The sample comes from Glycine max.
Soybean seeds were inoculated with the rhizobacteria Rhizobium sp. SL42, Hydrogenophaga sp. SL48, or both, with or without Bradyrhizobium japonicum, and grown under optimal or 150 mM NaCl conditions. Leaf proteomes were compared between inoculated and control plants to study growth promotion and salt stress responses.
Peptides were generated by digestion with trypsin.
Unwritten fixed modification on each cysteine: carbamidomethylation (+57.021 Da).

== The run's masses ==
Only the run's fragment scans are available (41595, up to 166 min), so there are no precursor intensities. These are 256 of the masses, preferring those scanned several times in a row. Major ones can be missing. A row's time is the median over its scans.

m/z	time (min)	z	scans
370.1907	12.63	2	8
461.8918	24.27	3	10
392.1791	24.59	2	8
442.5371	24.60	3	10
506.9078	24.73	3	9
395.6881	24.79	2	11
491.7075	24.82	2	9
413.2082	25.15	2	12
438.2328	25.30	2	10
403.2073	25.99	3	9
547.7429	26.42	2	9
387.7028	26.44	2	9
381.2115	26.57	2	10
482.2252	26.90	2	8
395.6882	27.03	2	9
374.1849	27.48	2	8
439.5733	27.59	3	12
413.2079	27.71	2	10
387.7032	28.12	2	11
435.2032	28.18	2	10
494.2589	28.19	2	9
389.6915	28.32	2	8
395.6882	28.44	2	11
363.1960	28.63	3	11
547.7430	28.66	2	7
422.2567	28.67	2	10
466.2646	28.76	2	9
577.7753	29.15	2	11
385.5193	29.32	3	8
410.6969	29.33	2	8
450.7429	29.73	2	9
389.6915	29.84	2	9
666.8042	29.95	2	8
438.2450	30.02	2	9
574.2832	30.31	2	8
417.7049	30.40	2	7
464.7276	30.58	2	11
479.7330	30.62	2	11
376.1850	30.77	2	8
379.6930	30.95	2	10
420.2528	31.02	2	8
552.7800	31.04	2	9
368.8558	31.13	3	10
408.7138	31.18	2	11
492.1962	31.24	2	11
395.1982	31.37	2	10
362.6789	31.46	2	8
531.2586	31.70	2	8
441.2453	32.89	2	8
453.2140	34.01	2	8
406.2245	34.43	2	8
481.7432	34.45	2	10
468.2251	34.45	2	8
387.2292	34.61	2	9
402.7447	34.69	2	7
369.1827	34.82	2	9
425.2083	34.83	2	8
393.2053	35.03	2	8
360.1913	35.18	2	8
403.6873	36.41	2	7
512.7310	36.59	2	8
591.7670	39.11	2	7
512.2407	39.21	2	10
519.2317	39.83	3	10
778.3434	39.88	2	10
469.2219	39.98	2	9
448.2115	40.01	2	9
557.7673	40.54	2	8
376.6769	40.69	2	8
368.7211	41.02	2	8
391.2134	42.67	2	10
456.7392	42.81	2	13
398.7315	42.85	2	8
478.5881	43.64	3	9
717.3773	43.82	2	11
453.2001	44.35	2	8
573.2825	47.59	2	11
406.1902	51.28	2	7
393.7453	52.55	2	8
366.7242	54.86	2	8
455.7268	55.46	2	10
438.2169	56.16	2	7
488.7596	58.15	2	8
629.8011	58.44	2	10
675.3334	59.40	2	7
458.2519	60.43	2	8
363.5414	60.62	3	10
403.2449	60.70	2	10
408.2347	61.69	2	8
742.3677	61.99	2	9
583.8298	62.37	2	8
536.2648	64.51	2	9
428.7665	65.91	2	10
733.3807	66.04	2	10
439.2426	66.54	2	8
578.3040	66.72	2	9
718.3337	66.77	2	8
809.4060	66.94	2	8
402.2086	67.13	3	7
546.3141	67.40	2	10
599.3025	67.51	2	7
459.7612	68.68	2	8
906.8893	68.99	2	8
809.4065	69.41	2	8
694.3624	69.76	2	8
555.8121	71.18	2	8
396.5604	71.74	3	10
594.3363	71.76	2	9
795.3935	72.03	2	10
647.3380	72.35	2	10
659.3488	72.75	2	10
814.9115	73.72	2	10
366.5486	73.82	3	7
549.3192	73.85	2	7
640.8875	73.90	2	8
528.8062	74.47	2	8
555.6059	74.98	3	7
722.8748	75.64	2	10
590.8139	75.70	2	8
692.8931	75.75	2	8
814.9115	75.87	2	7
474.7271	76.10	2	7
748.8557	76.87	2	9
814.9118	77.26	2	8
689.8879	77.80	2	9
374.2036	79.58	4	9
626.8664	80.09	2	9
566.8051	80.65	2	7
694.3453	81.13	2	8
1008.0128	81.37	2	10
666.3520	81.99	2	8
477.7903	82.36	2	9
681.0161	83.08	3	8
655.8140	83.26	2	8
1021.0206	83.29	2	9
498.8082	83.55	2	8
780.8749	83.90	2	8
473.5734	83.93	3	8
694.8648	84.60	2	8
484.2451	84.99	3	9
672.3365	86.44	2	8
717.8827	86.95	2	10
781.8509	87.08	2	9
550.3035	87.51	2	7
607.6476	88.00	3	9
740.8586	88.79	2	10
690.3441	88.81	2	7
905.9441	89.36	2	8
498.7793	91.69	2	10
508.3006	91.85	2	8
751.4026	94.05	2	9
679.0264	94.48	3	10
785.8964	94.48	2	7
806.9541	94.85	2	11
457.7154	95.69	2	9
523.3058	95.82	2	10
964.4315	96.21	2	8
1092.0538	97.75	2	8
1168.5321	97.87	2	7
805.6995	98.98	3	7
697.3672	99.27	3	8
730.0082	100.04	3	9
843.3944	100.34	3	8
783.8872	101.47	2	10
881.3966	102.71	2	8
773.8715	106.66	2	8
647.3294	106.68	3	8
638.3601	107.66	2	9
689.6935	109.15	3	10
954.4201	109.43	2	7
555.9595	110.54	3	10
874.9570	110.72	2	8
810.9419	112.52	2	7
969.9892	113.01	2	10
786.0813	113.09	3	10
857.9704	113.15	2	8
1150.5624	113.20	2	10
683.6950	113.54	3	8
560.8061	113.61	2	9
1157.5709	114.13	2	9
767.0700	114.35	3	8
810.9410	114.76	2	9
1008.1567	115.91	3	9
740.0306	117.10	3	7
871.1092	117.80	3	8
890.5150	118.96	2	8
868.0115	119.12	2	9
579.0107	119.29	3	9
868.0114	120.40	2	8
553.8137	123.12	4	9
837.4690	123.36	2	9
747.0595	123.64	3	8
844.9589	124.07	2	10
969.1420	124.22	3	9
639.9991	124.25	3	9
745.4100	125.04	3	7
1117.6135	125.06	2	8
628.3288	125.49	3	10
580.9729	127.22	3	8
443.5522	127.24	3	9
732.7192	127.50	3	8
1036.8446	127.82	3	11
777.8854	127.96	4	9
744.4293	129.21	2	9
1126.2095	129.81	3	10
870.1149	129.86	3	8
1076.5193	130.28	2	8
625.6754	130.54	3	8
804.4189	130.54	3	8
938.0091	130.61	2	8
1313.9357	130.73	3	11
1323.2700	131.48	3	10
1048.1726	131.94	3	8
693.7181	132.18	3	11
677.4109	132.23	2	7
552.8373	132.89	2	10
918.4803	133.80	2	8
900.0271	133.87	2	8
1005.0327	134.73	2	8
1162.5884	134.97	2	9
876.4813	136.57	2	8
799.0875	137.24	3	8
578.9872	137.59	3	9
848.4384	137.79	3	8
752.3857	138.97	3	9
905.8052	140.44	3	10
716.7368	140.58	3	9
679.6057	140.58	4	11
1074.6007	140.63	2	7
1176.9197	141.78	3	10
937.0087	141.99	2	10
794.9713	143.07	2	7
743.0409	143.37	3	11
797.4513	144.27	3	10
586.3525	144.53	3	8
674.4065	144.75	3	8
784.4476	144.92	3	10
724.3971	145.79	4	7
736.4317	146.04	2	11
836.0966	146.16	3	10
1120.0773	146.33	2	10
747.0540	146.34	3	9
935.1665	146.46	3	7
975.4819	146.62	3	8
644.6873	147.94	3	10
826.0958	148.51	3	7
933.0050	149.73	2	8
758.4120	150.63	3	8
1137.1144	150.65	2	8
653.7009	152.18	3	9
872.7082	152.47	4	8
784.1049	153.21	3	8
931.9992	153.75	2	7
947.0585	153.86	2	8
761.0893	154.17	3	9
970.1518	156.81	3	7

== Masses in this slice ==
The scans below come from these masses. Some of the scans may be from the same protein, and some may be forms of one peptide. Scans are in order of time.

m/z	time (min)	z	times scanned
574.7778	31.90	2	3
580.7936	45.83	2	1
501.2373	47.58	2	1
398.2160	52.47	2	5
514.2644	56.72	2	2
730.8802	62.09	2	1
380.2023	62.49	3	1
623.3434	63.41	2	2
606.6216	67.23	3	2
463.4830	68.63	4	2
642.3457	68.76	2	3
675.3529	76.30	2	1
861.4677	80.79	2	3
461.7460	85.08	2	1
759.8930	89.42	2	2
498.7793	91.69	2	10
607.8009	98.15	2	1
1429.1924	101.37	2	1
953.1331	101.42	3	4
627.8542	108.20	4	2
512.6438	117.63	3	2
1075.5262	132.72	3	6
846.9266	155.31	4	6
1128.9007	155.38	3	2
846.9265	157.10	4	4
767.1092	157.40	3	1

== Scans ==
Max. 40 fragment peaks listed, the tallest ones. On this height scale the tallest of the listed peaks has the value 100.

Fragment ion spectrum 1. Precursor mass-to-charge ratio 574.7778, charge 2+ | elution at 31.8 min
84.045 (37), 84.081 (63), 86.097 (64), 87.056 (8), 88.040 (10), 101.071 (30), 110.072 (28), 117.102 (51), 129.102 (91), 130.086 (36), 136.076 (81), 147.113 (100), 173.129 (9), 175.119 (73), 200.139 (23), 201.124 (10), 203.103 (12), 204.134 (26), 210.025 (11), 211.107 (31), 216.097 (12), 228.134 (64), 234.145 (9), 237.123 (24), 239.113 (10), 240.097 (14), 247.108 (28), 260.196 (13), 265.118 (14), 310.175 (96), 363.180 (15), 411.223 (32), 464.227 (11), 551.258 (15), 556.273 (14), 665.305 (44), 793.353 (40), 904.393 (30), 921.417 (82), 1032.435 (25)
What each peak is: 175.119 -> y1 +R, 363.180 -> y3 +GM, 464.227 -> y4 +T, 551.258 -> y5 +S, 665.305 -> y6 +N, 793.353 -> y7 +Q, 921.417 -> y8 +Q, 228.134 -> b2 +VQ, 904.393 -> y8-NH3, 211.107 -> b2-NH3, 200.139 -> a2, 84.045 -> imm Q-NH3, 87.056 -> imm N, 101.071 -> imm Q
Call: VQQQNSTGMR (99%)

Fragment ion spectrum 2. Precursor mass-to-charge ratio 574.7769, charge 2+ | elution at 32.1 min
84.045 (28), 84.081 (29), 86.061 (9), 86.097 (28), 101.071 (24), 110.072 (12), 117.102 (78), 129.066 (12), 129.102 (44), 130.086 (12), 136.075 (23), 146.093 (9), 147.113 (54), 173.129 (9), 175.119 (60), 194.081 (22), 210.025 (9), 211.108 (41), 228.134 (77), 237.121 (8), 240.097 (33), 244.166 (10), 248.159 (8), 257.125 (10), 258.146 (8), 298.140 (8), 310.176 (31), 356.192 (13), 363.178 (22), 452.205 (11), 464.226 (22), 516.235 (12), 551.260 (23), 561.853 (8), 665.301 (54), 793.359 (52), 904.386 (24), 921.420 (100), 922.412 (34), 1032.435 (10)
The same precursor as scan 1 and at about the same time. Recurring here: scan 1's b2, y1, y3, y4, y5, y6, y7 and y8.
What each peak is: 175.119 -> y1 +R, 363.178 -> y3 +GM, 464.226 -> y4 +T, 551.260 -> y5 +S, 665.301 -> y6 +N, 793.359 -> y7 +Q, 921.420 -> y8 +Q, 228.134 -> b2 +VQ, 356.192 -> b3 +Q, 904.386 -> y8-NH3, 452.205 -> y8-H2O(2+), 516.235 -> y9-H2O(2+), 211.108 -> b2-NH3, 257.125 -> internal QQ, 84.045 -> imm Q-NH3, 101.071 -> imm Q
Call: VQQQNSTGMR (99%)

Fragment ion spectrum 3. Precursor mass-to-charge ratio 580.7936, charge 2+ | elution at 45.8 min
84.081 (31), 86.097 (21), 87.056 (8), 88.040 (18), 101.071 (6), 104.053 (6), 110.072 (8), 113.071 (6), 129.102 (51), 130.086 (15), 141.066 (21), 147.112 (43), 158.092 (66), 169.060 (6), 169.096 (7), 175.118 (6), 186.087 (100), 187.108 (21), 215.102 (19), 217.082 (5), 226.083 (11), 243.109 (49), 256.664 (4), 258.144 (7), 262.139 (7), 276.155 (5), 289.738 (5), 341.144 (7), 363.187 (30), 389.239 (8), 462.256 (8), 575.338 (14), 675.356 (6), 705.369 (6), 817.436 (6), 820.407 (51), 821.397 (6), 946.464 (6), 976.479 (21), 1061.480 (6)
What each peak is: 147.112 -> y1 +K, 276.155 -> y2 +E, 389.239 -> y3 +I, 575.338 -> y5 +SV, 817.436 -> y7 +NQ, 215.102 -> b2 +VD, 129.102 -> y1-H2O, 130.086 -> y1-NH3, 258.144 -> y2-H2O, 187.108 -> a2, 84.081 -> imm K-NH3, 86.097 -> imm L/I, 87.056 -> imm N, 88.040 -> imm D, 101.071 -> imm Q
Call: VDENQSVIEK (98%)

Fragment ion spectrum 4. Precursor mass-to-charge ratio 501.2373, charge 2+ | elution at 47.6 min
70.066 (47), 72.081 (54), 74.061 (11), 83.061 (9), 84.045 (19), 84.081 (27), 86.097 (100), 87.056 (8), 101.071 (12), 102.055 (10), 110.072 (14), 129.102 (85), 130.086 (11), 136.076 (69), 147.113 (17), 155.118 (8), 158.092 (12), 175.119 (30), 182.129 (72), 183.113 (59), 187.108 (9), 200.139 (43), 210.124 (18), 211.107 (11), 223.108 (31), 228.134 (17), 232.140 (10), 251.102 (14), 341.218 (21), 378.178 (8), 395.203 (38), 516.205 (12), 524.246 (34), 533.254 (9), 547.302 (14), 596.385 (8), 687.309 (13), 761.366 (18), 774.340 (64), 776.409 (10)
What each peak is: 175.119 -> y1 +R, 232.140 -> y2 +G, 395.203 -> y3 +Y, 524.246 -> y4 +E, 687.309 -> y5 +Y, 774.340 -> y6 +S, 228.134 -> b2 +QV, 158.092 -> y1-NH3, 378.178 -> y3-NH3, 210.124 -> b2-H2O, 211.107 -> b2-NH3, 101.071 -> a1, 200.139 -> a2, 187.108 -> internal VS, 223.108 -> internal SY-CO, 251.102 -> internal SY, 72.081 -> imm V, 84.045 -> imm E-H2O, 102.055 -> imm E, 136.076 -> imm Y
Call: QVSYEYGR (99%)

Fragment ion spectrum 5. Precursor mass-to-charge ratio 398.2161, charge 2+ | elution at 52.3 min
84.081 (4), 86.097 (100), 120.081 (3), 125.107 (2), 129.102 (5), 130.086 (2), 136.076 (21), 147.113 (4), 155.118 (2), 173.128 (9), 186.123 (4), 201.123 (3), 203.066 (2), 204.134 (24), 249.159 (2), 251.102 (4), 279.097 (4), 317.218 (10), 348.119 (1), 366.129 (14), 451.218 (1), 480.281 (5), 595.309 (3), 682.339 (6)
What each peak is: 147.113 -> y1 +K, 204.134 -> y2 +G, 317.218 -> y3 +I, 480.281 -> y4 +Y, 595.309 -> y5 +D, 682.339 -> y6 +S, 201.123 -> b2 +LS, 129.102 -> y1-H2O, 130.086 -> y1-NH3, 186.123 -> y2-H2O, 173.128 -> a2, 203.066 -> internal SD, 251.102 -> internal DY-CO, 279.097 -> internal DY, 348.119 -> internal SDY-H2O, 366.129 -> internal SDY, 84.081 -> imm K-NH3, 86.097 -> imm L/I, 136.076 -> imm Y
Call: LSDYIGK (99%)

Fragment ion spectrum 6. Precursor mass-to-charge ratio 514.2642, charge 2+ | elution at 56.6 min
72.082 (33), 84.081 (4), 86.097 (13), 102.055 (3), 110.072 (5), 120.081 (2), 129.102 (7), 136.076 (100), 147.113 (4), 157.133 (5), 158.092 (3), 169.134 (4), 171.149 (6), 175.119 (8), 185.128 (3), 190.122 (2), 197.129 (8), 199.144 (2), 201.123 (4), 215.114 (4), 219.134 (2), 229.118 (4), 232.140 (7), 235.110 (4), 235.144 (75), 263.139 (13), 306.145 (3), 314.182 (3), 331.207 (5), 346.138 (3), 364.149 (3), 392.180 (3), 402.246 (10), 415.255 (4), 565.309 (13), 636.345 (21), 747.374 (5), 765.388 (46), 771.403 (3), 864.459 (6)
What each peak is: 175.119 -> y1 +R, 232.140 -> y2 +G, 331.207 -> y3 +V, 402.246 -> y4 +A, 565.309 -> y5 +Y, 636.345 -> y6 +A, 765.388 -> y7 +E, 864.459 -> y8 +V, 263.139 -> b2 +YV, 392.180 -> b3 +E, 158.092 -> y1-NH3, 215.114 -> y2-NH3, 314.182 -> y3-NH3, 747.374 -> y7-H2O, 235.144 -> a2, 201.123 -> internal VE-CO, 229.118 -> internal VE, 306.145 -> internal AYA, 346.138 -> internal EAY-H2O, 364.149 -> internal EAY, 72.082 -> imm V, 102.055 -> imm E, 136.076 -> imm Y
Call: YVEAYAVGR (99%)

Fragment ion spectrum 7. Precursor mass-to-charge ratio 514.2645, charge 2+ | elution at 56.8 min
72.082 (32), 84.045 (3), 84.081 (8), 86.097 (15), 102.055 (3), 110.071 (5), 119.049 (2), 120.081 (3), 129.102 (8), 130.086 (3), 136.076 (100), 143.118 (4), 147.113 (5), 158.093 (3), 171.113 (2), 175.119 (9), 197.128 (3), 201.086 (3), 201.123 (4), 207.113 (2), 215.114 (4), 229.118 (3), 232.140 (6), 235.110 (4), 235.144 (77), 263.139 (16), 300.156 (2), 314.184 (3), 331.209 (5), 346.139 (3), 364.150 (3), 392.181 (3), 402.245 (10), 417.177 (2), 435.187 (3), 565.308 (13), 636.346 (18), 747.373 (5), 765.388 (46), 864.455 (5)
Same precursor as scan 6 and at about the same time. The peaks in common include scan 6's y1, y2, y3, y4, y5, y6, y7 and y8.
What each peak is: 175.119 -> y1 +R, 232.140 -> y2 +G, 331.209 -> y3 +V, 402.245 -> y4 +A, 565.308 -> y5 +Y, 636.346 -> y6 +A, 765.388 -> y7 +E, 864.455 -> y8 +V, 263.139 -> b2 +YV, 392.181 -> b3 +E, 158.093 -> y1-NH3, 215.114 -> y2-NH3, 314.184 -> y3-NH3, 747.373 -> y7-H2O, 235.144 -> a2, 143.118 -> internal AV-CO, 171.113 -> internal AV, 201.086 -> internal EA, 201.123 -> internal VE-CO, 207.113 -> internal AY-CO, 229.118 -> internal VE, 235.110 -> internal AY, 300.156 -> internal VEA, 346.139 -> internal EAY-H2O, 364.150 -> internal EAY, 435.187 -> internal EAYA, 72.082 -> imm V, 84.045 -> imm E-H2O, 102.055 -> imm E, 136.076 -> imm Y
Call: YVEAYAVGR (99%)

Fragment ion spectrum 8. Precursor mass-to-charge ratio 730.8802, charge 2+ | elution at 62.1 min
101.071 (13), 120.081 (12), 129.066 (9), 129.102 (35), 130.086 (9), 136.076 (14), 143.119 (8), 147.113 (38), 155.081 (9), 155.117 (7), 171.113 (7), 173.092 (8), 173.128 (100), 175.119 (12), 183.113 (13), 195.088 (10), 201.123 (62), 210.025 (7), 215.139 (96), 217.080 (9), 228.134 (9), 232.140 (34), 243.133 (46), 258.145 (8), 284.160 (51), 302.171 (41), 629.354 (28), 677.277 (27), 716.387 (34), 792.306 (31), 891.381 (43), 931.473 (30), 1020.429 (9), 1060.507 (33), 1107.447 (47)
What each peak is: 147.113 -> y1 +K, 629.354 -> y6, 716.387 -> y7 +S, 931.473 -> y9 +SQ, 1060.507 -> y10 +E, 201.123 -> b2 +SL, 302.171 -> b3 +T, 129.102 -> y1-H2O, 130.086 -> y1-NH3, 183.113 -> b2-H2O, 284.160 -> b3-H2O, 173.128 -> a2, 171.113 -> internal GL, 215.139 -> internal LT, 217.080 -> internal ES, 101.071 -> imm Q
Call: SLTVESQSPSQGLK (99%)

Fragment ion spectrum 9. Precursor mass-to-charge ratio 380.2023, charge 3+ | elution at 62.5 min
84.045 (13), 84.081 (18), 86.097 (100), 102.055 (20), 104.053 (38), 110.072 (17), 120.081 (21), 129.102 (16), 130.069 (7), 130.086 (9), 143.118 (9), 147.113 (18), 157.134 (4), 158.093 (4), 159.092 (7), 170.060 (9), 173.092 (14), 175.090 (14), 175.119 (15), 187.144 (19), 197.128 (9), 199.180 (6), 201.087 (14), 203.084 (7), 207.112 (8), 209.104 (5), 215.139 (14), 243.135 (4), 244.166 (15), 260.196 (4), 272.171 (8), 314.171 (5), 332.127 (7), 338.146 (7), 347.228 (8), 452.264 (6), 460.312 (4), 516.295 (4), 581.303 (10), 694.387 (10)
What each peak is: 147.113 -> y1 +K, 244.166 -> y2 +P, 452.264 -> y4 +AH, 581.303 -> y5 +E, 694.387 -> y6 +L, 203.084 -> b2 +MA, 332.127 -> b3 +E, 129.102 -> y1-H2O, 130.086 -> y1-NH3, 175.090 -> a2, 173.092 -> internal AE-CO, 201.087 -> internal AE, 209.104 -> internal AH, 215.139 -> internal EL-CO, 243.135 -> internal EL, 314.171 -> internal AEL, 338.146 -> internal EAH, 84.045 -> imm E-H2O, 84.081 -> imm K-NH3, 86.097 -> imm L/I, 102.055 -> imm E, 104.053 -> imm M, 110.072 -> imm H
Call: MAELLEAHPK (99%)

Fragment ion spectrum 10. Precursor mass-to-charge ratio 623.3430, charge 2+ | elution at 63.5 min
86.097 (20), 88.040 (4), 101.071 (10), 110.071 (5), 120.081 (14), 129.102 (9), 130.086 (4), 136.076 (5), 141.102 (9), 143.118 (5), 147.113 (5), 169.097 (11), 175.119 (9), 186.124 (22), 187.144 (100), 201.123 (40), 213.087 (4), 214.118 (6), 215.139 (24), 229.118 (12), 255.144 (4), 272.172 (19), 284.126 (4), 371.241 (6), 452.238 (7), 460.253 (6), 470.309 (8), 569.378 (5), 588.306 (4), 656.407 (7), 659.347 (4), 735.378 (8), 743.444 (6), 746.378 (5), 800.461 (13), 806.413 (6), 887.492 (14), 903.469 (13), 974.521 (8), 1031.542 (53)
What each peak is: 175.119 -> y1 +R, 272.172 -> y2 +P, 371.241 -> y3 +V, 470.309 -> y4 +V, 569.378 -> y5 +V, 656.407 -> y6 +S, 743.444 -> y7 +S, 800.461 -> y8 +G, 887.492 -> y9 +S, 1031.542 -> y11 +GS, 215.139 -> b2 +TL, 974.521 -> b11, 255.144 -> y2-NH3, 187.144 -> a2, 86.097 -> imm L/I
Call: TLGSSGSSVVVPR (99%)
Probable second peptide in the scan: DLDPAFQGAGQK [z=2] - 147.113 -> y1, 229.118 -> b2, 460.253 -> y5, 588.306 -> y6, 735.378 -> y7, 806.413 -> y8, 903.469 -> y9

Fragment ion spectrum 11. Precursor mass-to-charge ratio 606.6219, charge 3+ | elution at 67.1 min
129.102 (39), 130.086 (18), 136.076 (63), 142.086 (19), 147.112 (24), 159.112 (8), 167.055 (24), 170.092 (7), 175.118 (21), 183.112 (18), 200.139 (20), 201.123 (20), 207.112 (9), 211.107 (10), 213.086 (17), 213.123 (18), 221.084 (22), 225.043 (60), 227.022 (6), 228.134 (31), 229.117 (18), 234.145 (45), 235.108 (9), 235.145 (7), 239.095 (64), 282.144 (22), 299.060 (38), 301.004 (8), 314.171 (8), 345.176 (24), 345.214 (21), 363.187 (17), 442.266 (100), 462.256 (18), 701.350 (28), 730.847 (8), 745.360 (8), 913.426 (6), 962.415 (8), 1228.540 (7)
What each peak is: 147.112 -> y1 +K, 234.145 -> y2 +S, 363.187 -> y3 +E, 462.256 -> y4 +V, 228.134 -> b2 +IN, 129.102 -> y1-H2O, 130.086 -> y1-NH3, 345.176 -> y3-H2O, 211.107 -> b2-NH3, 200.139 -> a2
Call: INMTCVNHETGVVESK (90%)

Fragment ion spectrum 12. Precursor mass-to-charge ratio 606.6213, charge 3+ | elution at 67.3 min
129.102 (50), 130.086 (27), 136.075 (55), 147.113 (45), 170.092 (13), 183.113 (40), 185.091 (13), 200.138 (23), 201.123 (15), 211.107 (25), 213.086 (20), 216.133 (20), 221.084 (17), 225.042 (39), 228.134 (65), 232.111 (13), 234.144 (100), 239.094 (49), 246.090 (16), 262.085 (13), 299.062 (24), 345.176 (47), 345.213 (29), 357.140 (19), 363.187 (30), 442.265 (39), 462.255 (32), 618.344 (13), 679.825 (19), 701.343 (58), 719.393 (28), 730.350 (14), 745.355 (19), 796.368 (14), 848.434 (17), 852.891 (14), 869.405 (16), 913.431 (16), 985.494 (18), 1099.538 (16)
The same precursor as scan 11 and at about the same time. Shared peaks include that scan's b2, y1, y2, y3 and y4.
What each peak is: 147.113 -> y1 +K, 234.144 -> y2 +S, 363.187 -> y3 +E, 462.255 -> y4 +V, 618.344 -> y6 +GV, 719.393 -> y7 +T, 848.434 -> y8 +E, 985.494 -> y9 +H, 1099.538 -> y10 +N, 679.825 -> y12(2+) +CV, 730.350 -> y13(2+) +T, 852.891 -> y15(2+) +NM, 228.134 -> b2 +IN, 129.102 -> y1-H2O, 130.086 -> y1-NH3, 216.133 -> y2-H2O, 345.176 -> y3-H2O, 211.107 -> b2-NH3, 200.138 -> a2, 246.090 -> internal NM, 262.085 -> internal TC
Call: INMTCVNHETGVVESK (99%)

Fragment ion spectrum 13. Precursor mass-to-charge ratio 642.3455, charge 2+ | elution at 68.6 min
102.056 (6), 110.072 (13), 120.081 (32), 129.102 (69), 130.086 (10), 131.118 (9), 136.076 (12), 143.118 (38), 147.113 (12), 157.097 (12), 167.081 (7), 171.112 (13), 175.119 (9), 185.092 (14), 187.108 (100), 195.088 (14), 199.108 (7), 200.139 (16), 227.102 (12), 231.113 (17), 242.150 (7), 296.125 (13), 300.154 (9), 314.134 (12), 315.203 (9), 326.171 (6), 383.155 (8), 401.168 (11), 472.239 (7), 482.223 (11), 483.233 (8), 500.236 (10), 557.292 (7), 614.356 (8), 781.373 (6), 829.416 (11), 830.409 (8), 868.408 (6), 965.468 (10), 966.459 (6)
What each peak is: 187.108 -> y2 +PA, 315.203 -> y3 +K, 614.356 -> y6 +VEA, 557.292 -> y11(2+), 171.112 -> b2 +GL, 143.118 -> a2, 296.125 -> internal PSE-H2O, 300.154 -> internal VEA, 314.134 -> internal PSE, 401.168 -> internal PSES, 500.236 -> internal PSESV, 102.056 -> imm E
Call: GLPSESVVEAKPA (90%)

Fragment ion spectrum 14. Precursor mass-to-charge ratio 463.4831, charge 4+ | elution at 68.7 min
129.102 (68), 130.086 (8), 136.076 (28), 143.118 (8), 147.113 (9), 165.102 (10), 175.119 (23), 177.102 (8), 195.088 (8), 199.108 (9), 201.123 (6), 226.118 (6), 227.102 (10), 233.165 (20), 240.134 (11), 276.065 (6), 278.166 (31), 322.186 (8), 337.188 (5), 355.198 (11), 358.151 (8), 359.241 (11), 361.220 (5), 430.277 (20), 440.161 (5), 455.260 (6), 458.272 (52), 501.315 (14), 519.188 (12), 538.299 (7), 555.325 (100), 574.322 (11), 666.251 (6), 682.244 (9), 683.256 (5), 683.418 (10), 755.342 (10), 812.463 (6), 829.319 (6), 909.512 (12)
What each peak is: 175.119 -> y1 +R, 361.220 -> y3 +SV, 458.272 -> y4 +P, 555.325 -> y5 +P, 278.166 -> y5(2+), 683.418 -> y6 +K, 812.463 -> y7 +E, 909.512 -> y8 +P, 455.260 -> y8(2+), 538.299 -> y5-NH3, 233.165 -> a2, 199.108 -> internal PE-CO, 227.102 -> internal PE, 276.065 -> internal CD, 337.188 -> internal PEK-H2O, 355.198 -> internal PEK, 519.188 -> internal CDKD, 136.076 -> imm Y
Call: LFCDKDYPEKPPSVR (99%)

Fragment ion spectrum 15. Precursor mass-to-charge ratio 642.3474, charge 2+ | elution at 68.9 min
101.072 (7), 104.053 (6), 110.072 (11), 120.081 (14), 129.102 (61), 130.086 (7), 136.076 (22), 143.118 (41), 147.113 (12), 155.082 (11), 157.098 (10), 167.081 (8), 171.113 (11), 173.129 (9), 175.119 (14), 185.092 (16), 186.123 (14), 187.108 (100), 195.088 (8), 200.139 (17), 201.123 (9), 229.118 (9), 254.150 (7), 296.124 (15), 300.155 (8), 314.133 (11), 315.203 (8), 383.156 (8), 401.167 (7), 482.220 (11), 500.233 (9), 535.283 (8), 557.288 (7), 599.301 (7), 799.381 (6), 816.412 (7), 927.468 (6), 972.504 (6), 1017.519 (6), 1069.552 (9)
Same precursor as scan 13 and at about the same time. The peaks in common include scan 13's b2, y2, y3 and y11(2+).
What each peak is: 187.108 -> y2 +PA, 315.203 -> y3 +K, 557.288 -> y11(2+), 171.113 -> b2 +GL, 143.118 -> a2, 296.124 -> internal PSE-H2O, 300.155 -> internal VEA, 314.133 -> internal PSE, 401.167 -> internal PSES, 500.233 -> internal PSESV, 599.301 -> internal PSESVV
Call: GLPSESVVEAKPA (90%)

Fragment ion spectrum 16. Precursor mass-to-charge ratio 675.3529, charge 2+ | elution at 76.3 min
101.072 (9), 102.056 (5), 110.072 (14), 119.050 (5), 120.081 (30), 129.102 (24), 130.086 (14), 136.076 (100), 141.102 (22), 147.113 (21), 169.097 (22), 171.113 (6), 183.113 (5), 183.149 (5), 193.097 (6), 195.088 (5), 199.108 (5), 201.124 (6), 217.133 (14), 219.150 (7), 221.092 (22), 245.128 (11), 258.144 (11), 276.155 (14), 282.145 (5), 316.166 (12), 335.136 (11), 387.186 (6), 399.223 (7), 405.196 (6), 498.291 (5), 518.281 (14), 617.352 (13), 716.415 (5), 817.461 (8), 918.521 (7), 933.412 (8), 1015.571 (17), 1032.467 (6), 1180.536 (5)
What each peak is: 147.113 -> y1 +K, 276.155 -> y2 +E, 405.196 -> y3 +E, 518.281 -> y4 +L, 617.352 -> y5 +V, 716.415 -> y6 +V, 817.461 -> y7 +T, 918.521 -> y8 +T, 1015.571 -> y9 +P, 221.092 -> b2 +YG, 335.136 -> b3 +N, 129.102 -> y1-H2O, 130.086 -> y1-NH3, 258.144 -> y2-H2O, 387.186 -> y3-H2O, 193.097 -> a2, 171.113 -> internal PT-CO, 183.113 -> internal TV-H2O, 199.108 -> internal PT, 201.124 -> internal TV, 399.223 -> internal PTTV, 498.291 -> internal PTTVV, 102.056 -> imm E, 136.076 -> imm Y
Call: YGNPTTVVLEEK (99%)

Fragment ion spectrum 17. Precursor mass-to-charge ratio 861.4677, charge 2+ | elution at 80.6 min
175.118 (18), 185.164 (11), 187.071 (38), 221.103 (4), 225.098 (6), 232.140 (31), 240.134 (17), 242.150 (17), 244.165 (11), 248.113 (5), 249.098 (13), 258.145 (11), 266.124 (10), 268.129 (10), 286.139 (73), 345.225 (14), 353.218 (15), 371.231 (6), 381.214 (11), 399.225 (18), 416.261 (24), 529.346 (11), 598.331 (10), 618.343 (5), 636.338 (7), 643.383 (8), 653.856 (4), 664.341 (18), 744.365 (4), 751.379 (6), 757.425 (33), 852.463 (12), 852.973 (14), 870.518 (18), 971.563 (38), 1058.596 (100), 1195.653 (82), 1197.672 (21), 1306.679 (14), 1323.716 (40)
What each peak is: 175.118 -> y1 +R, 232.140 -> y2 +G, 345.225 -> y3 +I, 416.261 -> y4 +A, 529.346 -> y5 +L, 643.383 -> y6 +N, 757.425 -> y7 +N, 870.518 -> y8 +I, 971.563 -> y9 +T, 1058.596 -> y10 +S, 1195.653 -> y11 +H, 598.331 -> y11(2+), 1323.716 -> y12 +Q, 187.071 -> b2 +EG, 286.139 -> b3 +V, 399.225 -> b4 +I, 664.341 -> b6 +QH, 751.379 -> b7 +S, 1306.679 -> b12, 653.856 -> y12-NH3(2+), 268.129 -> b3-H2O, 381.214 -> b4-H2O, 258.145 -> a3, 371.231 -> a4, 852.463 -> parent-H2O(2+), 225.098 -> internal HS, 242.150 -> internal IQ, 266.124 -> internal QH
Call: EGVIQHSTINNLAIGR (99%)

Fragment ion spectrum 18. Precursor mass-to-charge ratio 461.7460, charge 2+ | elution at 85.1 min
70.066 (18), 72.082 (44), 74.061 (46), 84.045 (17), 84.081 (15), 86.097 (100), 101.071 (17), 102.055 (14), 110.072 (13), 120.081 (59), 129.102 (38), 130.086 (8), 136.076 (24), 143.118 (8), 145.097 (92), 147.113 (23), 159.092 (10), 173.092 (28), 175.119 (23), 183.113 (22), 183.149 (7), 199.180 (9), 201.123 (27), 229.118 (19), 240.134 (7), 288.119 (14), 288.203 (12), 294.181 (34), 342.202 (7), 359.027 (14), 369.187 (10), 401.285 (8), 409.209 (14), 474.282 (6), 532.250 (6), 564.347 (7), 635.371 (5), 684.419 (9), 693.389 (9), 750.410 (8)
What each peak is: 147.113 -> y1 +K, 294.181 -> y2 +F, 409.209 -> y3 +D, 635.371 -> y5 +LI, 173.092 -> b2 +TA, 288.119 -> b3 +D, 129.102 -> y1-H2O, 130.086 -> y1-NH3, 74.061 -> a1, 145.097 -> a2, 201.123 -> internal DL-CO, 229.118 -> internal DL, 342.202 -> internal DLI, 84.081 -> imm K-NH3, 86.097 -> imm L/I, 120.081 -> imm F
Call: TADLIDFK (99%)

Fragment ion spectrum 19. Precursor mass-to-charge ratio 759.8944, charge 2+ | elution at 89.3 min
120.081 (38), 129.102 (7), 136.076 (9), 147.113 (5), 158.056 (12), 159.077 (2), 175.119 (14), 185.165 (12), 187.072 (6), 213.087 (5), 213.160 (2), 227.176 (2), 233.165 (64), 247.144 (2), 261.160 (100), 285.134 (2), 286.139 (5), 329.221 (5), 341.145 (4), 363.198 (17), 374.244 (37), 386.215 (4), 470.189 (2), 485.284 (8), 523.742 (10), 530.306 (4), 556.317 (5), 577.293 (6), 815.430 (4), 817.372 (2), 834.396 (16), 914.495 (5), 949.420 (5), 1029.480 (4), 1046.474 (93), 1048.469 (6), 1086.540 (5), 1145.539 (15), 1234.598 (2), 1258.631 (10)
What each peak is: 175.119 -> y1 +R, 363.198 -> y3 +TS, 577.293 -> y5 +VD, 834.396 -> y7 +QE, 949.420 -> y8 +D, 1046.474 -> y9 +P, 523.742 -> y9(2+), 1145.539 -> y10 +V, 1258.631 -> y11 +I, 261.160 -> b2 +FI, 374.244 -> b3 +I, 817.372 -> y7-NH3, 233.165 -> a2, 185.165 -> internal IV-CO, 213.087 -> internal PD, 213.160 -> internal IV, 227.176 -> internal II, 341.145 -> internal PDQ, 470.189 -> internal PDQE, 120.081 -> imm F
Call: FIIVPDQEVDTSR (99%)

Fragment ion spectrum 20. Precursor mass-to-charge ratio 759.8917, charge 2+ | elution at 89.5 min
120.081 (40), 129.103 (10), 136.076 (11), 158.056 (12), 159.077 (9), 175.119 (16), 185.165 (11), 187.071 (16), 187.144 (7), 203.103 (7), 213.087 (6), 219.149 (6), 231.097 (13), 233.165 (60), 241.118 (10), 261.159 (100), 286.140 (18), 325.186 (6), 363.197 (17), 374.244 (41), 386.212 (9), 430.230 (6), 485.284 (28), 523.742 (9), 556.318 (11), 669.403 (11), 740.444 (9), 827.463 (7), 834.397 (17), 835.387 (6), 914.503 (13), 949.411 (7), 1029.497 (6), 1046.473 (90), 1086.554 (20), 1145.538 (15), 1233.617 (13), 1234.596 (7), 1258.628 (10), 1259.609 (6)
Same precursor as scan 19 and at about the same time. The peaks in common include that scan's y1, y3, y7, y8, y9, y9(2+), y10 and y11.
What each peak is: 175.119 -> y1 +R, 363.197 -> y3 +TS, 834.397 -> y7, 949.411 -> y8 +D, 1046.473 -> y9 +P, 523.742 -> y9(2+), 1145.538 -> y10 +V, 1258.628 -> y11 +I, 261.159 -> b2 +FI, 374.244 -> b3 +I, 233.165 -> a2, 213.087 -> internal PD, 120.081 -> imm F
Call: FIIVPDQEVDTSR (99%)

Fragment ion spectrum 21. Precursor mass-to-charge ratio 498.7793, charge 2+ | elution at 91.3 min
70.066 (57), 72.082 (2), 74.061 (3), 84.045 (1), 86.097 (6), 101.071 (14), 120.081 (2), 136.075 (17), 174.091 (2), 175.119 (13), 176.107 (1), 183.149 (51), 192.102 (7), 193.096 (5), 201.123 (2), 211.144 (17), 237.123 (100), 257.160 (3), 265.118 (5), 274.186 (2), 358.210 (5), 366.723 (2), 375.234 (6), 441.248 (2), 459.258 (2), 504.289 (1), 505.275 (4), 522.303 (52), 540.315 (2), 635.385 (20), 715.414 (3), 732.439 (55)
What each peak is: 175.119 -> y1 +R, 274.186 -> y2 +V, 375.234 -> y3 +T, 522.303 -> y4 +F, 635.385 -> y5 +I, 732.439 -> y6 +P, 366.723 -> y6(2+), 265.118 -> b2 +TY, 257.160 -> y2-NH3, 358.210 -> y3-NH3, 504.289 -> y4-H2O, 505.275 -> y4-NH3, 715.414 -> y6-NH3, 74.061 -> a1, 237.123 -> a2, 183.149 -> internal PI-CO, 201.123 -> internal TV, 211.144 -> internal PI, 459.258 -> internal PIFT, 70.066 -> imm P, 72.082 -> imm V, 86.097 -> imm L/I, 120.081 -> imm F, 136.075 -> imm Y
Call: TYPIFTVR (99%)

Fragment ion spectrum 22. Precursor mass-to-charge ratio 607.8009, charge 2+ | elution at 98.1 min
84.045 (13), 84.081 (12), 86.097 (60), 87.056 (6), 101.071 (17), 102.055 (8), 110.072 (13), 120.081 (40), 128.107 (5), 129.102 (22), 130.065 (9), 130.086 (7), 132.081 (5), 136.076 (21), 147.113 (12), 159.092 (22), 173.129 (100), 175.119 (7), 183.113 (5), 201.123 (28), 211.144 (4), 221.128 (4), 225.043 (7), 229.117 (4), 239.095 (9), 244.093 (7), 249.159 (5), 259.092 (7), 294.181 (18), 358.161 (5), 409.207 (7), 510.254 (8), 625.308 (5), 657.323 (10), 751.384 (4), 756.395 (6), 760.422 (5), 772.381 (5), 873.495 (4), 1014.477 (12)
What each peak is: 147.113 -> y1 +K, 294.181 -> y2 +F, 409.207 -> y3 +D, 510.254 -> y4 +T, 657.323 -> y5 +F, 756.395 -> y6 +V, 1014.477 -> y8 +EE, 201.123 -> b2 +TV, 129.102 -> y1-H2O, 130.086 -> y1-NH3, 183.113 -> b2-H2O, 173.129 -> a2, 229.117 -> internal VE, 259.092 -> internal EE, 358.161 -> internal VEE, 84.045 -> imm E-H2O, 84.081 -> imm K-NH3, 102.055 -> imm E, 120.081 -> imm F
Call: TVEEVFTDFK (99%)

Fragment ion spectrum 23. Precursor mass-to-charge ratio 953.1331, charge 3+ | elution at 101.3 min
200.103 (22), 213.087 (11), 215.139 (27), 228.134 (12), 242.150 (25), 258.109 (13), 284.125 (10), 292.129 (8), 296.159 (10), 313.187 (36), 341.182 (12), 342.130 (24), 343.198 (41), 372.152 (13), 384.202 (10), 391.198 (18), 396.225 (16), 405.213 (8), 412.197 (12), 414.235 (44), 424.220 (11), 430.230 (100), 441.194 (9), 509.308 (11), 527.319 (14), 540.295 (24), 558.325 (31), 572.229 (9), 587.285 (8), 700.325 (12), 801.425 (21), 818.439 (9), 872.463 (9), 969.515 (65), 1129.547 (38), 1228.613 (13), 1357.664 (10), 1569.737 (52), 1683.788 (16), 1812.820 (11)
What each peak is: 430.230 -> y4, 558.325 -> y5 +K, 801.425 -> y7 +GW, 872.463 -> y8 +A, 969.515 -> y9 +P, 1129.547 -> y10 +C, 1228.613 -> y11 +V, 1357.664 -> y12 +E, 1569.737 -> y14 +PD, 1683.788 -> y15 +N, 1812.820 -> y16 +E, 215.139 -> b2 +TL, 343.198 -> b3 +Q, 414.235 -> b4 +A, 527.319 -> b5 +L, 818.439 -> b7 +QY, 396.225 -> b4-H2O, 509.308 -> b5-H2O, 200.103 -> internal QA, 213.087 -> internal PD, 228.134 -> internal VQ, 242.150 -> internal LQ, 258.109 -> internal QE, 284.125 -> internal PGE, 292.129 -> internal QY, 313.187 -> internal LQA, 342.130 -> internal PDE, 372.152 -> internal QEN, 391.198 -> internal QYV, 405.213 -> internal LQY, 412.197 -> internal PAGW, 540.295 -> internal PAGWK
Call: TLQALQYVQENPDEVCPAGWKPGEK (99%)

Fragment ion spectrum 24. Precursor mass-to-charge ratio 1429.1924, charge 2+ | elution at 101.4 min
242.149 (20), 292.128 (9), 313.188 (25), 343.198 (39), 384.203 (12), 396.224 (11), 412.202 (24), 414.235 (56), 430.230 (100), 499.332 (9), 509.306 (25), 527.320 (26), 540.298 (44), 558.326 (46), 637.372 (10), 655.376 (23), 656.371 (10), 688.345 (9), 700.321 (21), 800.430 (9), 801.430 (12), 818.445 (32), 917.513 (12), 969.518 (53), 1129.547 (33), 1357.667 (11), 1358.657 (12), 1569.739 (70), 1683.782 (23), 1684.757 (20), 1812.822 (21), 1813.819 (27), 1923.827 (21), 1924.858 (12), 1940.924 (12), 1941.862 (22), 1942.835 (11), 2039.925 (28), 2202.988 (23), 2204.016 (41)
The same neutral mass as scan 23, at another charge and at about the same time. The peaks in common include that scan's y5, y7, y9, y10, y12, y14, y15 and y16.
What each peak is: 430.230 -> y4, 558.326 -> y5 +K, 801.430 -> y7 +GW, 969.518 -> y9 +PA, 1129.547 -> y10 +C, 1357.667 -> y12 +EV, 1569.739 -> y14 +PD, 1683.782 -> y15 +N, 1812.822 -> y16 +E, 343.198 -> b3 +TLQ, 414.235 -> b4 +A, 527.320 -> b5 +L, 655.376 -> b6 +Q, 818.445 -> b7 +Y, 917.513 -> b8 +V, 396.224 -> b4-H2O, 509.306 -> b5-H2O, 637.372 -> b6-H2O, 800.430 -> b7-H2O, 242.149 -> internal LQ, 292.128 -> internal QY, 313.188 -> internal LQA, 412.202 -> internal PAGW, 540.298 -> internal PAGWK, 1813.819 -> y16 iso1
Call: TLQALQYVQENPDEVCPAGWKPGEK (99%)

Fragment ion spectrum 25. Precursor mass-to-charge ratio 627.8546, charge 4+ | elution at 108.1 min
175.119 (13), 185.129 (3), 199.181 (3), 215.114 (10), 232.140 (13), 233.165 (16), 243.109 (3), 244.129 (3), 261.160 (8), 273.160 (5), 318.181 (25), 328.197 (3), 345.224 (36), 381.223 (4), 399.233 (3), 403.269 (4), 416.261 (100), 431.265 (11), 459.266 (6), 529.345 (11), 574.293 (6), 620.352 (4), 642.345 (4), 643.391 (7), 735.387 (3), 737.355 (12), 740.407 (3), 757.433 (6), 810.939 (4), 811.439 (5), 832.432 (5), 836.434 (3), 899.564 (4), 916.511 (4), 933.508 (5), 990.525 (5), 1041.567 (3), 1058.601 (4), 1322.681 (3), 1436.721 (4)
Against scan 17, this peptide measures about 786.47 Da heavier. Shared peaks include scan 17's y1, y2, y3, y4, y5, y6, y7 and y10.
What each peak is: 175.119 -> y1 +R, 232.140 -> y2 +G, 345.224 -> y3 +I, 416.261 -> y4 +A, 529.345 -> y5 +L, 643.391 -> y6 +N, 757.433 -> y7 +N, 1058.601 -> y10 +STI, 318.181 -> b3 +GLF, 431.265 -> b4 +I, 916.511 -> b8, 933.508 -> b17(2+), 990.525 -> b18(2+) +N, 215.114 -> y2-NH3, 328.197 -> y3-NH3, 399.233 -> y4-NH3, 740.407 -> y7-NH3, 1041.567 -> y10-NH3, 810.939 -> b15-H2O(2+), 811.439 -> b15-NH3(2+), 403.269 -> a4, 185.129 -> internal LA, 233.165 -> internal LF-CO, 244.129 -> internal DK, 261.160 -> internal LF
Call: GLFIIDKEGVIQHSTINNLAIGR (99%)

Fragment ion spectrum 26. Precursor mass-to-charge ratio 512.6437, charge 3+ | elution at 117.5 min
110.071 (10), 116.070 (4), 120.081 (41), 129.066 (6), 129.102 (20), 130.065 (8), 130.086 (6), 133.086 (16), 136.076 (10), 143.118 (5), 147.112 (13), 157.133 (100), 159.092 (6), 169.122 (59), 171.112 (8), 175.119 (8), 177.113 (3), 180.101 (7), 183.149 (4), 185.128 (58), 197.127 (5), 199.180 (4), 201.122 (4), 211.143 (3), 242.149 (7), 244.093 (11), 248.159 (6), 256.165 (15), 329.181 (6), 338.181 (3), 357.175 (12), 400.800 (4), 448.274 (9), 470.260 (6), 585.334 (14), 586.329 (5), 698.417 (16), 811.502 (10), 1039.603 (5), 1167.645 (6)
What each peak is: 147.112 -> y1 +K, 248.159 -> y2 +T, 448.274 -> y4 +SL, 585.334 -> y5 +H, 698.417 -> y6 +L, 811.502 -> y7 +I, 1039.603 -> y9 +DL, 185.128 -> b2 +AL, 256.165 -> b3 +A, 129.102 -> y1-H2O, 130.086 -> y1-NH3, 116.070 -> y2-NH3(2+), 157.133 -> a2, 129.066 -> internal GA, 143.118 -> internal LG-CO, 171.112 -> internal LG, 201.122 -> internal SL, 242.149 -> internal ALG, 244.093 -> internal GAD, 338.181 -> internal LHS, 357.175 -> internal LGAD, 110.071 -> imm H
Call: ALALGADLILHSLTK (99%)

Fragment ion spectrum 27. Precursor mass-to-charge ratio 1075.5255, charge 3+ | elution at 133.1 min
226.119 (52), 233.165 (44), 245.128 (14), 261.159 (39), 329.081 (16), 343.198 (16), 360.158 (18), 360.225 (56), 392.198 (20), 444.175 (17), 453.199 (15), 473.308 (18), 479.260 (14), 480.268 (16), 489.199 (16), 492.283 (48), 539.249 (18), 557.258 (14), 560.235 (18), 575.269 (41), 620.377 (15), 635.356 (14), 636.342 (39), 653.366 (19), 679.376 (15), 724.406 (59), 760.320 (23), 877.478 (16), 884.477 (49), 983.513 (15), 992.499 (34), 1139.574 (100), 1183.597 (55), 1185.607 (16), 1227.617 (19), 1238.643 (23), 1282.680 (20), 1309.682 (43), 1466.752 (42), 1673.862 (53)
What each peak is: 360.225 -> y3 +NVK, 473.308 -> y4 +I, 620.377 -> y5 +F, 877.478 -> y7 +QE, 992.499 -> y8 +D, 1139.574 -> y9 +F, 1238.643 -> y10 +V, 1309.682 -> y11 +A, 575.269 -> b6, 884.477 -> b9 +PLV, 1227.617 -> b13, 343.198 -> y3-NH3, 444.175 -> b5-H2O, 557.258 -> b6-H2O, 360.158 -> internal PDF, 489.199 -> internal PDFE, 560.235 -> internal PDFEA
Call: ASSSELPLVGNTAPDFEAEAVFDQEFINVK (90%)

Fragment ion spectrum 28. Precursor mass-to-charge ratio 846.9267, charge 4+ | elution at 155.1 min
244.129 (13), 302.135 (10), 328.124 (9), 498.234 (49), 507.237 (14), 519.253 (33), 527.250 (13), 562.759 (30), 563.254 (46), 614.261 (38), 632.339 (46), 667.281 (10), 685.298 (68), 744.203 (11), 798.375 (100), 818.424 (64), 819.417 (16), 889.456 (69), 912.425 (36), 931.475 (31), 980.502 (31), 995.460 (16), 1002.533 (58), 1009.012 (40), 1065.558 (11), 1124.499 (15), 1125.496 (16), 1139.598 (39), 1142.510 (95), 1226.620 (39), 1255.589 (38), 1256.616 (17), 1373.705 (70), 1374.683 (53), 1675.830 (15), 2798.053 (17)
What each peak is: 519.253 -> y4, 632.339 -> y5 +I, 818.424 -> y6 +W, 889.456 -> y7 +A, 1002.533 -> y8 +L, 1139.598 -> y9 +H, 1226.620 -> y10 +S, 1373.705 -> y11 +F, 980.502 -> y17(2+), 1009.012 -> y18(2+) +G, 1065.558 -> y19(2+) +L, 614.261 -> b5, 685.298 -> b6 +A, 798.375 -> b7 +L, 912.425 -> b8 +N, 507.237 -> b9(2+) +T, 1142.510 -> b10 +E, 1255.589 -> b11 +I, 667.281 -> b6-H2O, 995.460 -> b9-H2O, 498.234 -> b9-H2O(2+), 1124.499 -> b10-H2O, 1125.496 -> b10-NH3, 562.759 -> b10-H2O(2+), 563.254 -> b10-NH3(2+), 244.129 -> internal GVS, 302.135 -> internal SVD
Call: HAEFEALNTEILGVSVDSVFSHLAWIQTDR (99%)

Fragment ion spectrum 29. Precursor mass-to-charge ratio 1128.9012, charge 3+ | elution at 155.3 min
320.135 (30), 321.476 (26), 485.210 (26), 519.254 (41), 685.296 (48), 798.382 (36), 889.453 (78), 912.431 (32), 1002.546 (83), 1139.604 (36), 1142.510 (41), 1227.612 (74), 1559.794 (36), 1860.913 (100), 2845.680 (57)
Same neutral mass as scan 28, at another charge and at about the same time. Recurring here: that scan's b6, b7, b8, b10, y4, y7, y8 and y9.
What each peak is: 519.254 -> y4, 889.453 -> y7 +AWI, 1002.546 -> y8 +L, 1139.604 -> y9 +H, 1559.794 -> y13, 1860.913 -> y16 +SVD, 485.210 -> b4, 685.296 -> b6 +EA, 798.382 -> b7 +L, 912.431 -> b8 +N, 1142.510 -> b10 +TE, 320.135 -> b3-H2O
Call: HAEFEALNTEILGVSVDSVFSHLAWIQTDR (90%)

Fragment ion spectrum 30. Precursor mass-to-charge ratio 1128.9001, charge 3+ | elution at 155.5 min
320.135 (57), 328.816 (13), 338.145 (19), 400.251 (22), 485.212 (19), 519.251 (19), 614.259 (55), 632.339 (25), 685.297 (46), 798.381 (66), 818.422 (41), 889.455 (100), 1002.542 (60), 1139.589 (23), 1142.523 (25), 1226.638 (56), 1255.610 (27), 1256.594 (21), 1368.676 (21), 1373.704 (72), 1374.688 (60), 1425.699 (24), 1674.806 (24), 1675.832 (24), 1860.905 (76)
The same neutral mass as scan 28, in a different charge state and at about the same time. Shared peaks include that scan's y4, y5, y6, y7, y8, y9, y10 and y11.
What each peak is: 519.251 -> y4, 632.339 -> y5 +I, 818.422 -> y6 +W, 889.455 -> y7 +A, 1002.542 -> y8 +L, 1139.589 -> y9 +H, 1226.638 -> y10 +S, 1373.704 -> y11 +F, 1674.806 -> y14 +DSV, 1860.905 -> y16 +SV, 338.145 -> b3 +HAE, 485.212 -> b4 +F, 614.259 -> b5 +E, 685.297 -> b6 +A, 798.381 -> b7 +L, 1142.523 -> b10 +NTE, 1255.610 -> b11 +I, 1368.676 -> b12 +L, 1425.699 -> b13 +G, 320.135 -> b3-H2O
Call: HAEFEALNTEILGVSVDSVFSHLAWIQTDR (99%)

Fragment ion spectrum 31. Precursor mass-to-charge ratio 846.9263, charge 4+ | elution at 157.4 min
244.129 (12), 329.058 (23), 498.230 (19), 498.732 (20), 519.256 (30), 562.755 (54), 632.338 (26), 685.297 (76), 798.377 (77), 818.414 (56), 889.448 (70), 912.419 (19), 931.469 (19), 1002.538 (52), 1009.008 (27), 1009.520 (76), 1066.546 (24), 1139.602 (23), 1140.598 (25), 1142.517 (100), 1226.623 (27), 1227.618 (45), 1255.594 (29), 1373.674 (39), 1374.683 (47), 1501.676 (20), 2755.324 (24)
Same precursor as scan 28, but 2 min later. Recurring here: that scan's y4, y5, y6, y7, y8, y9, y10 and y18(2+).
What each peak is: 519.256 -> y4, 632.338 -> y5 +I, 818.414 -> y6 +W, 889.448 -> y7 +A, 1002.538 -> y8 +L, 1139.602 -> y9 +H, 1226.623 -> y10 +S, 1373.674 -> y11 +F, 1009.008 -> y18(2+), 685.297 -> b6, 798.377 -> b7 +L, 912.419 -> b8 +N, 1142.517 -> b10 +TE, 1255.594 -> b11 +I, 498.230 -> b9-H2O(2+), 498.732 -> b9-NH3(2+), 562.755 -> b10-H2O(2+), 244.129 -> internal GVS, 1140.598 -> y9 iso1, 1374.683 -> y11 iso1
Call: HAEFEALNTEILGVSVDSVFSHLAWIQTDR (90%)

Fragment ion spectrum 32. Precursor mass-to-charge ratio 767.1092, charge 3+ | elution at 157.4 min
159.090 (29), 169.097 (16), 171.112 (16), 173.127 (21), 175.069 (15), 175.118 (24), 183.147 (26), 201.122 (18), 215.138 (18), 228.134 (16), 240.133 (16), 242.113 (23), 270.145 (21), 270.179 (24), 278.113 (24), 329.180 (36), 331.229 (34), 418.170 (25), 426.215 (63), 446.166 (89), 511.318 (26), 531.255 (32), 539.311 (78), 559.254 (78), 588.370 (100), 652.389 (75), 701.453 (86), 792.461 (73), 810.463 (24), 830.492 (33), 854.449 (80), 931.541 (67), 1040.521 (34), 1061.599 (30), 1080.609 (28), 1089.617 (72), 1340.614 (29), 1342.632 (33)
What each peak is: 331.229 -> y3 +AIK, 588.370 -> y6 +GSI, 701.453 -> y7 +L, 830.492 -> y8 +E, 931.541 -> y9 +T, 1089.617 -> y11 +SA, 539.311 -> b6, 652.389 -> b7 +L, 810.463 -> b9 +GT, 792.461 -> b9-H2O, 171.112 -> a2, 511.318 -> a6, 228.134 -> internal IGG, 329.180 -> internal GSIA
Call: TPIGGLLGTLSSLSATELGSIAIK (90%)

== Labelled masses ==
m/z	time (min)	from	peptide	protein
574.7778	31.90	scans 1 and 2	VQQQNSTGMR	CGS1
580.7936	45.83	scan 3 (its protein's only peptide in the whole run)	VDENQSVIEK	Uncharacterized protein (K7LJD7) (rests on one peptide)
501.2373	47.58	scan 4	QVSYEYGR	CGS1
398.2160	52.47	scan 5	LSDYIGK	thioredoxin-dependent peroxiredoxin (A0A0R4J2P7)
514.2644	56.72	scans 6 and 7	YVEAYAVGR	Large ribosomal subunit protein uL22c (I1K1P2)
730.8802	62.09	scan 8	SLTVESQSPSQGLK	Uncharacterized protein (K7K653)
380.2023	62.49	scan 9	MAELLEAHPK	CGS1
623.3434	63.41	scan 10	TLGSSGSSVVVPR	UBC core domain-containing protein (I1NAS2)
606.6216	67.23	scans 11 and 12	INMTCVNHETGVVESK	UBC core domain-containing protein (I1NAS2)
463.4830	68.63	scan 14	LFCDKDYPEKPPSVR	UBC core domain-containing protein (I1NAS2)
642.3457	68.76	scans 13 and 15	GLPSESVVEAKPA	Large ribosomal subunit protein uL22c (I1K1P2)
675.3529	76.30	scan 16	YGNPTTVVLEEK	CGS1
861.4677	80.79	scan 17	EGVIQHSTINNLAIGR	thioredoxin-dependent peroxiredoxin (A0A0R4J2P7)
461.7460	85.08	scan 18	TADLIDFK	CGS1
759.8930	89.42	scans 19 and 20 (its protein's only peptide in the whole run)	FIIVPDQEVDTSR	Uncharacterized protein (I1NFV5) (rests on one peptide)
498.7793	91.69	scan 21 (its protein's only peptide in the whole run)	TYPIFTVR	psbF (rests on one peptide)
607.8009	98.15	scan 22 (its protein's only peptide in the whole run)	TVEEVFTDFK	PHD finger protein ALFIN-LIKE (I1MQU2) (rests on one peptide)
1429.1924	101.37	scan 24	TLQALQYVQENPDEVCPAGWKPGEK	thioredoxin-dependent peroxiredoxin (A0A0R4J2P7)
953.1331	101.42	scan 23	TLQALQYVQENPDEVCPAGWKPGEK	thioredoxin-dependent peroxiredoxin (A0A0R4J2P7)
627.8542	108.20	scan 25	GLFIIDKEGVIQHSTINNLAIGR	thioredoxin-dependent peroxiredoxin (A0A0R4J2P7)
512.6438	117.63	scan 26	ALALGADLILHSLTK	CGS1
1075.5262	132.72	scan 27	ASSSELPLVGNTAPDFEAEAVFDQEFINVK	thioredoxin-dependent peroxiredoxin (A0A0R4J2P7)
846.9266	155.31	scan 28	HAEFEALNTEILGVSVDSVFSHLAWIQTDR	thioredoxin-dependent peroxiredoxin (A0A0R4J2P7)
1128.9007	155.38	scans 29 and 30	HAEFEALNTEILGVSVDSVFSHLAWIQTDR	thioredoxin-dependent peroxiredoxin (A0A0R4J2P7)
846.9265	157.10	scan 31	HAEFEALNTEILGVSVDSVFSHLAWIQTDR	thioredoxin-dependent peroxiredoxin (A0A0R4J2P7)
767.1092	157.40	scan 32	TPIGGLLGTLSSLSATELGSIAIK	Acetyl-CoA C-acetyltransferase (I1MQX3)

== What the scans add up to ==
- Scans 1, 2, 4, 9, 16, 18 and 26: 6 peptides of plant cystathionine gamma-synthase (CGS1, I1N4F6). These scans cover residues 182-189, 193-212, 337-351 and 404-423 of its 535 residues.
- Scans 5, 17, 23, 24, 25, 27, 28, 29, 30 and 31: 6 peptides of thioredoxin-dependent peroxiredoxin (LOC100817464, A0A0R4J2P7). These scans cover residues 61-97, 124-153, 190-212 and 220-244 of its 260 residues.
- Scans 6, 7, 13 and 15: 2 peptides of Large ribosomal subunit protein uL22c (LOC547945, I1K1P2). These scans cover residues 88-96 and 197-209 of its 209 residues.
- Scans 10, 11, 12 and 14: 3 peptides of UBC core domain-containing protein (GLYMA_19G197500, I1NAS2). These scans cover residues 2-14, 70-84 and 89-104 of its 170 residues.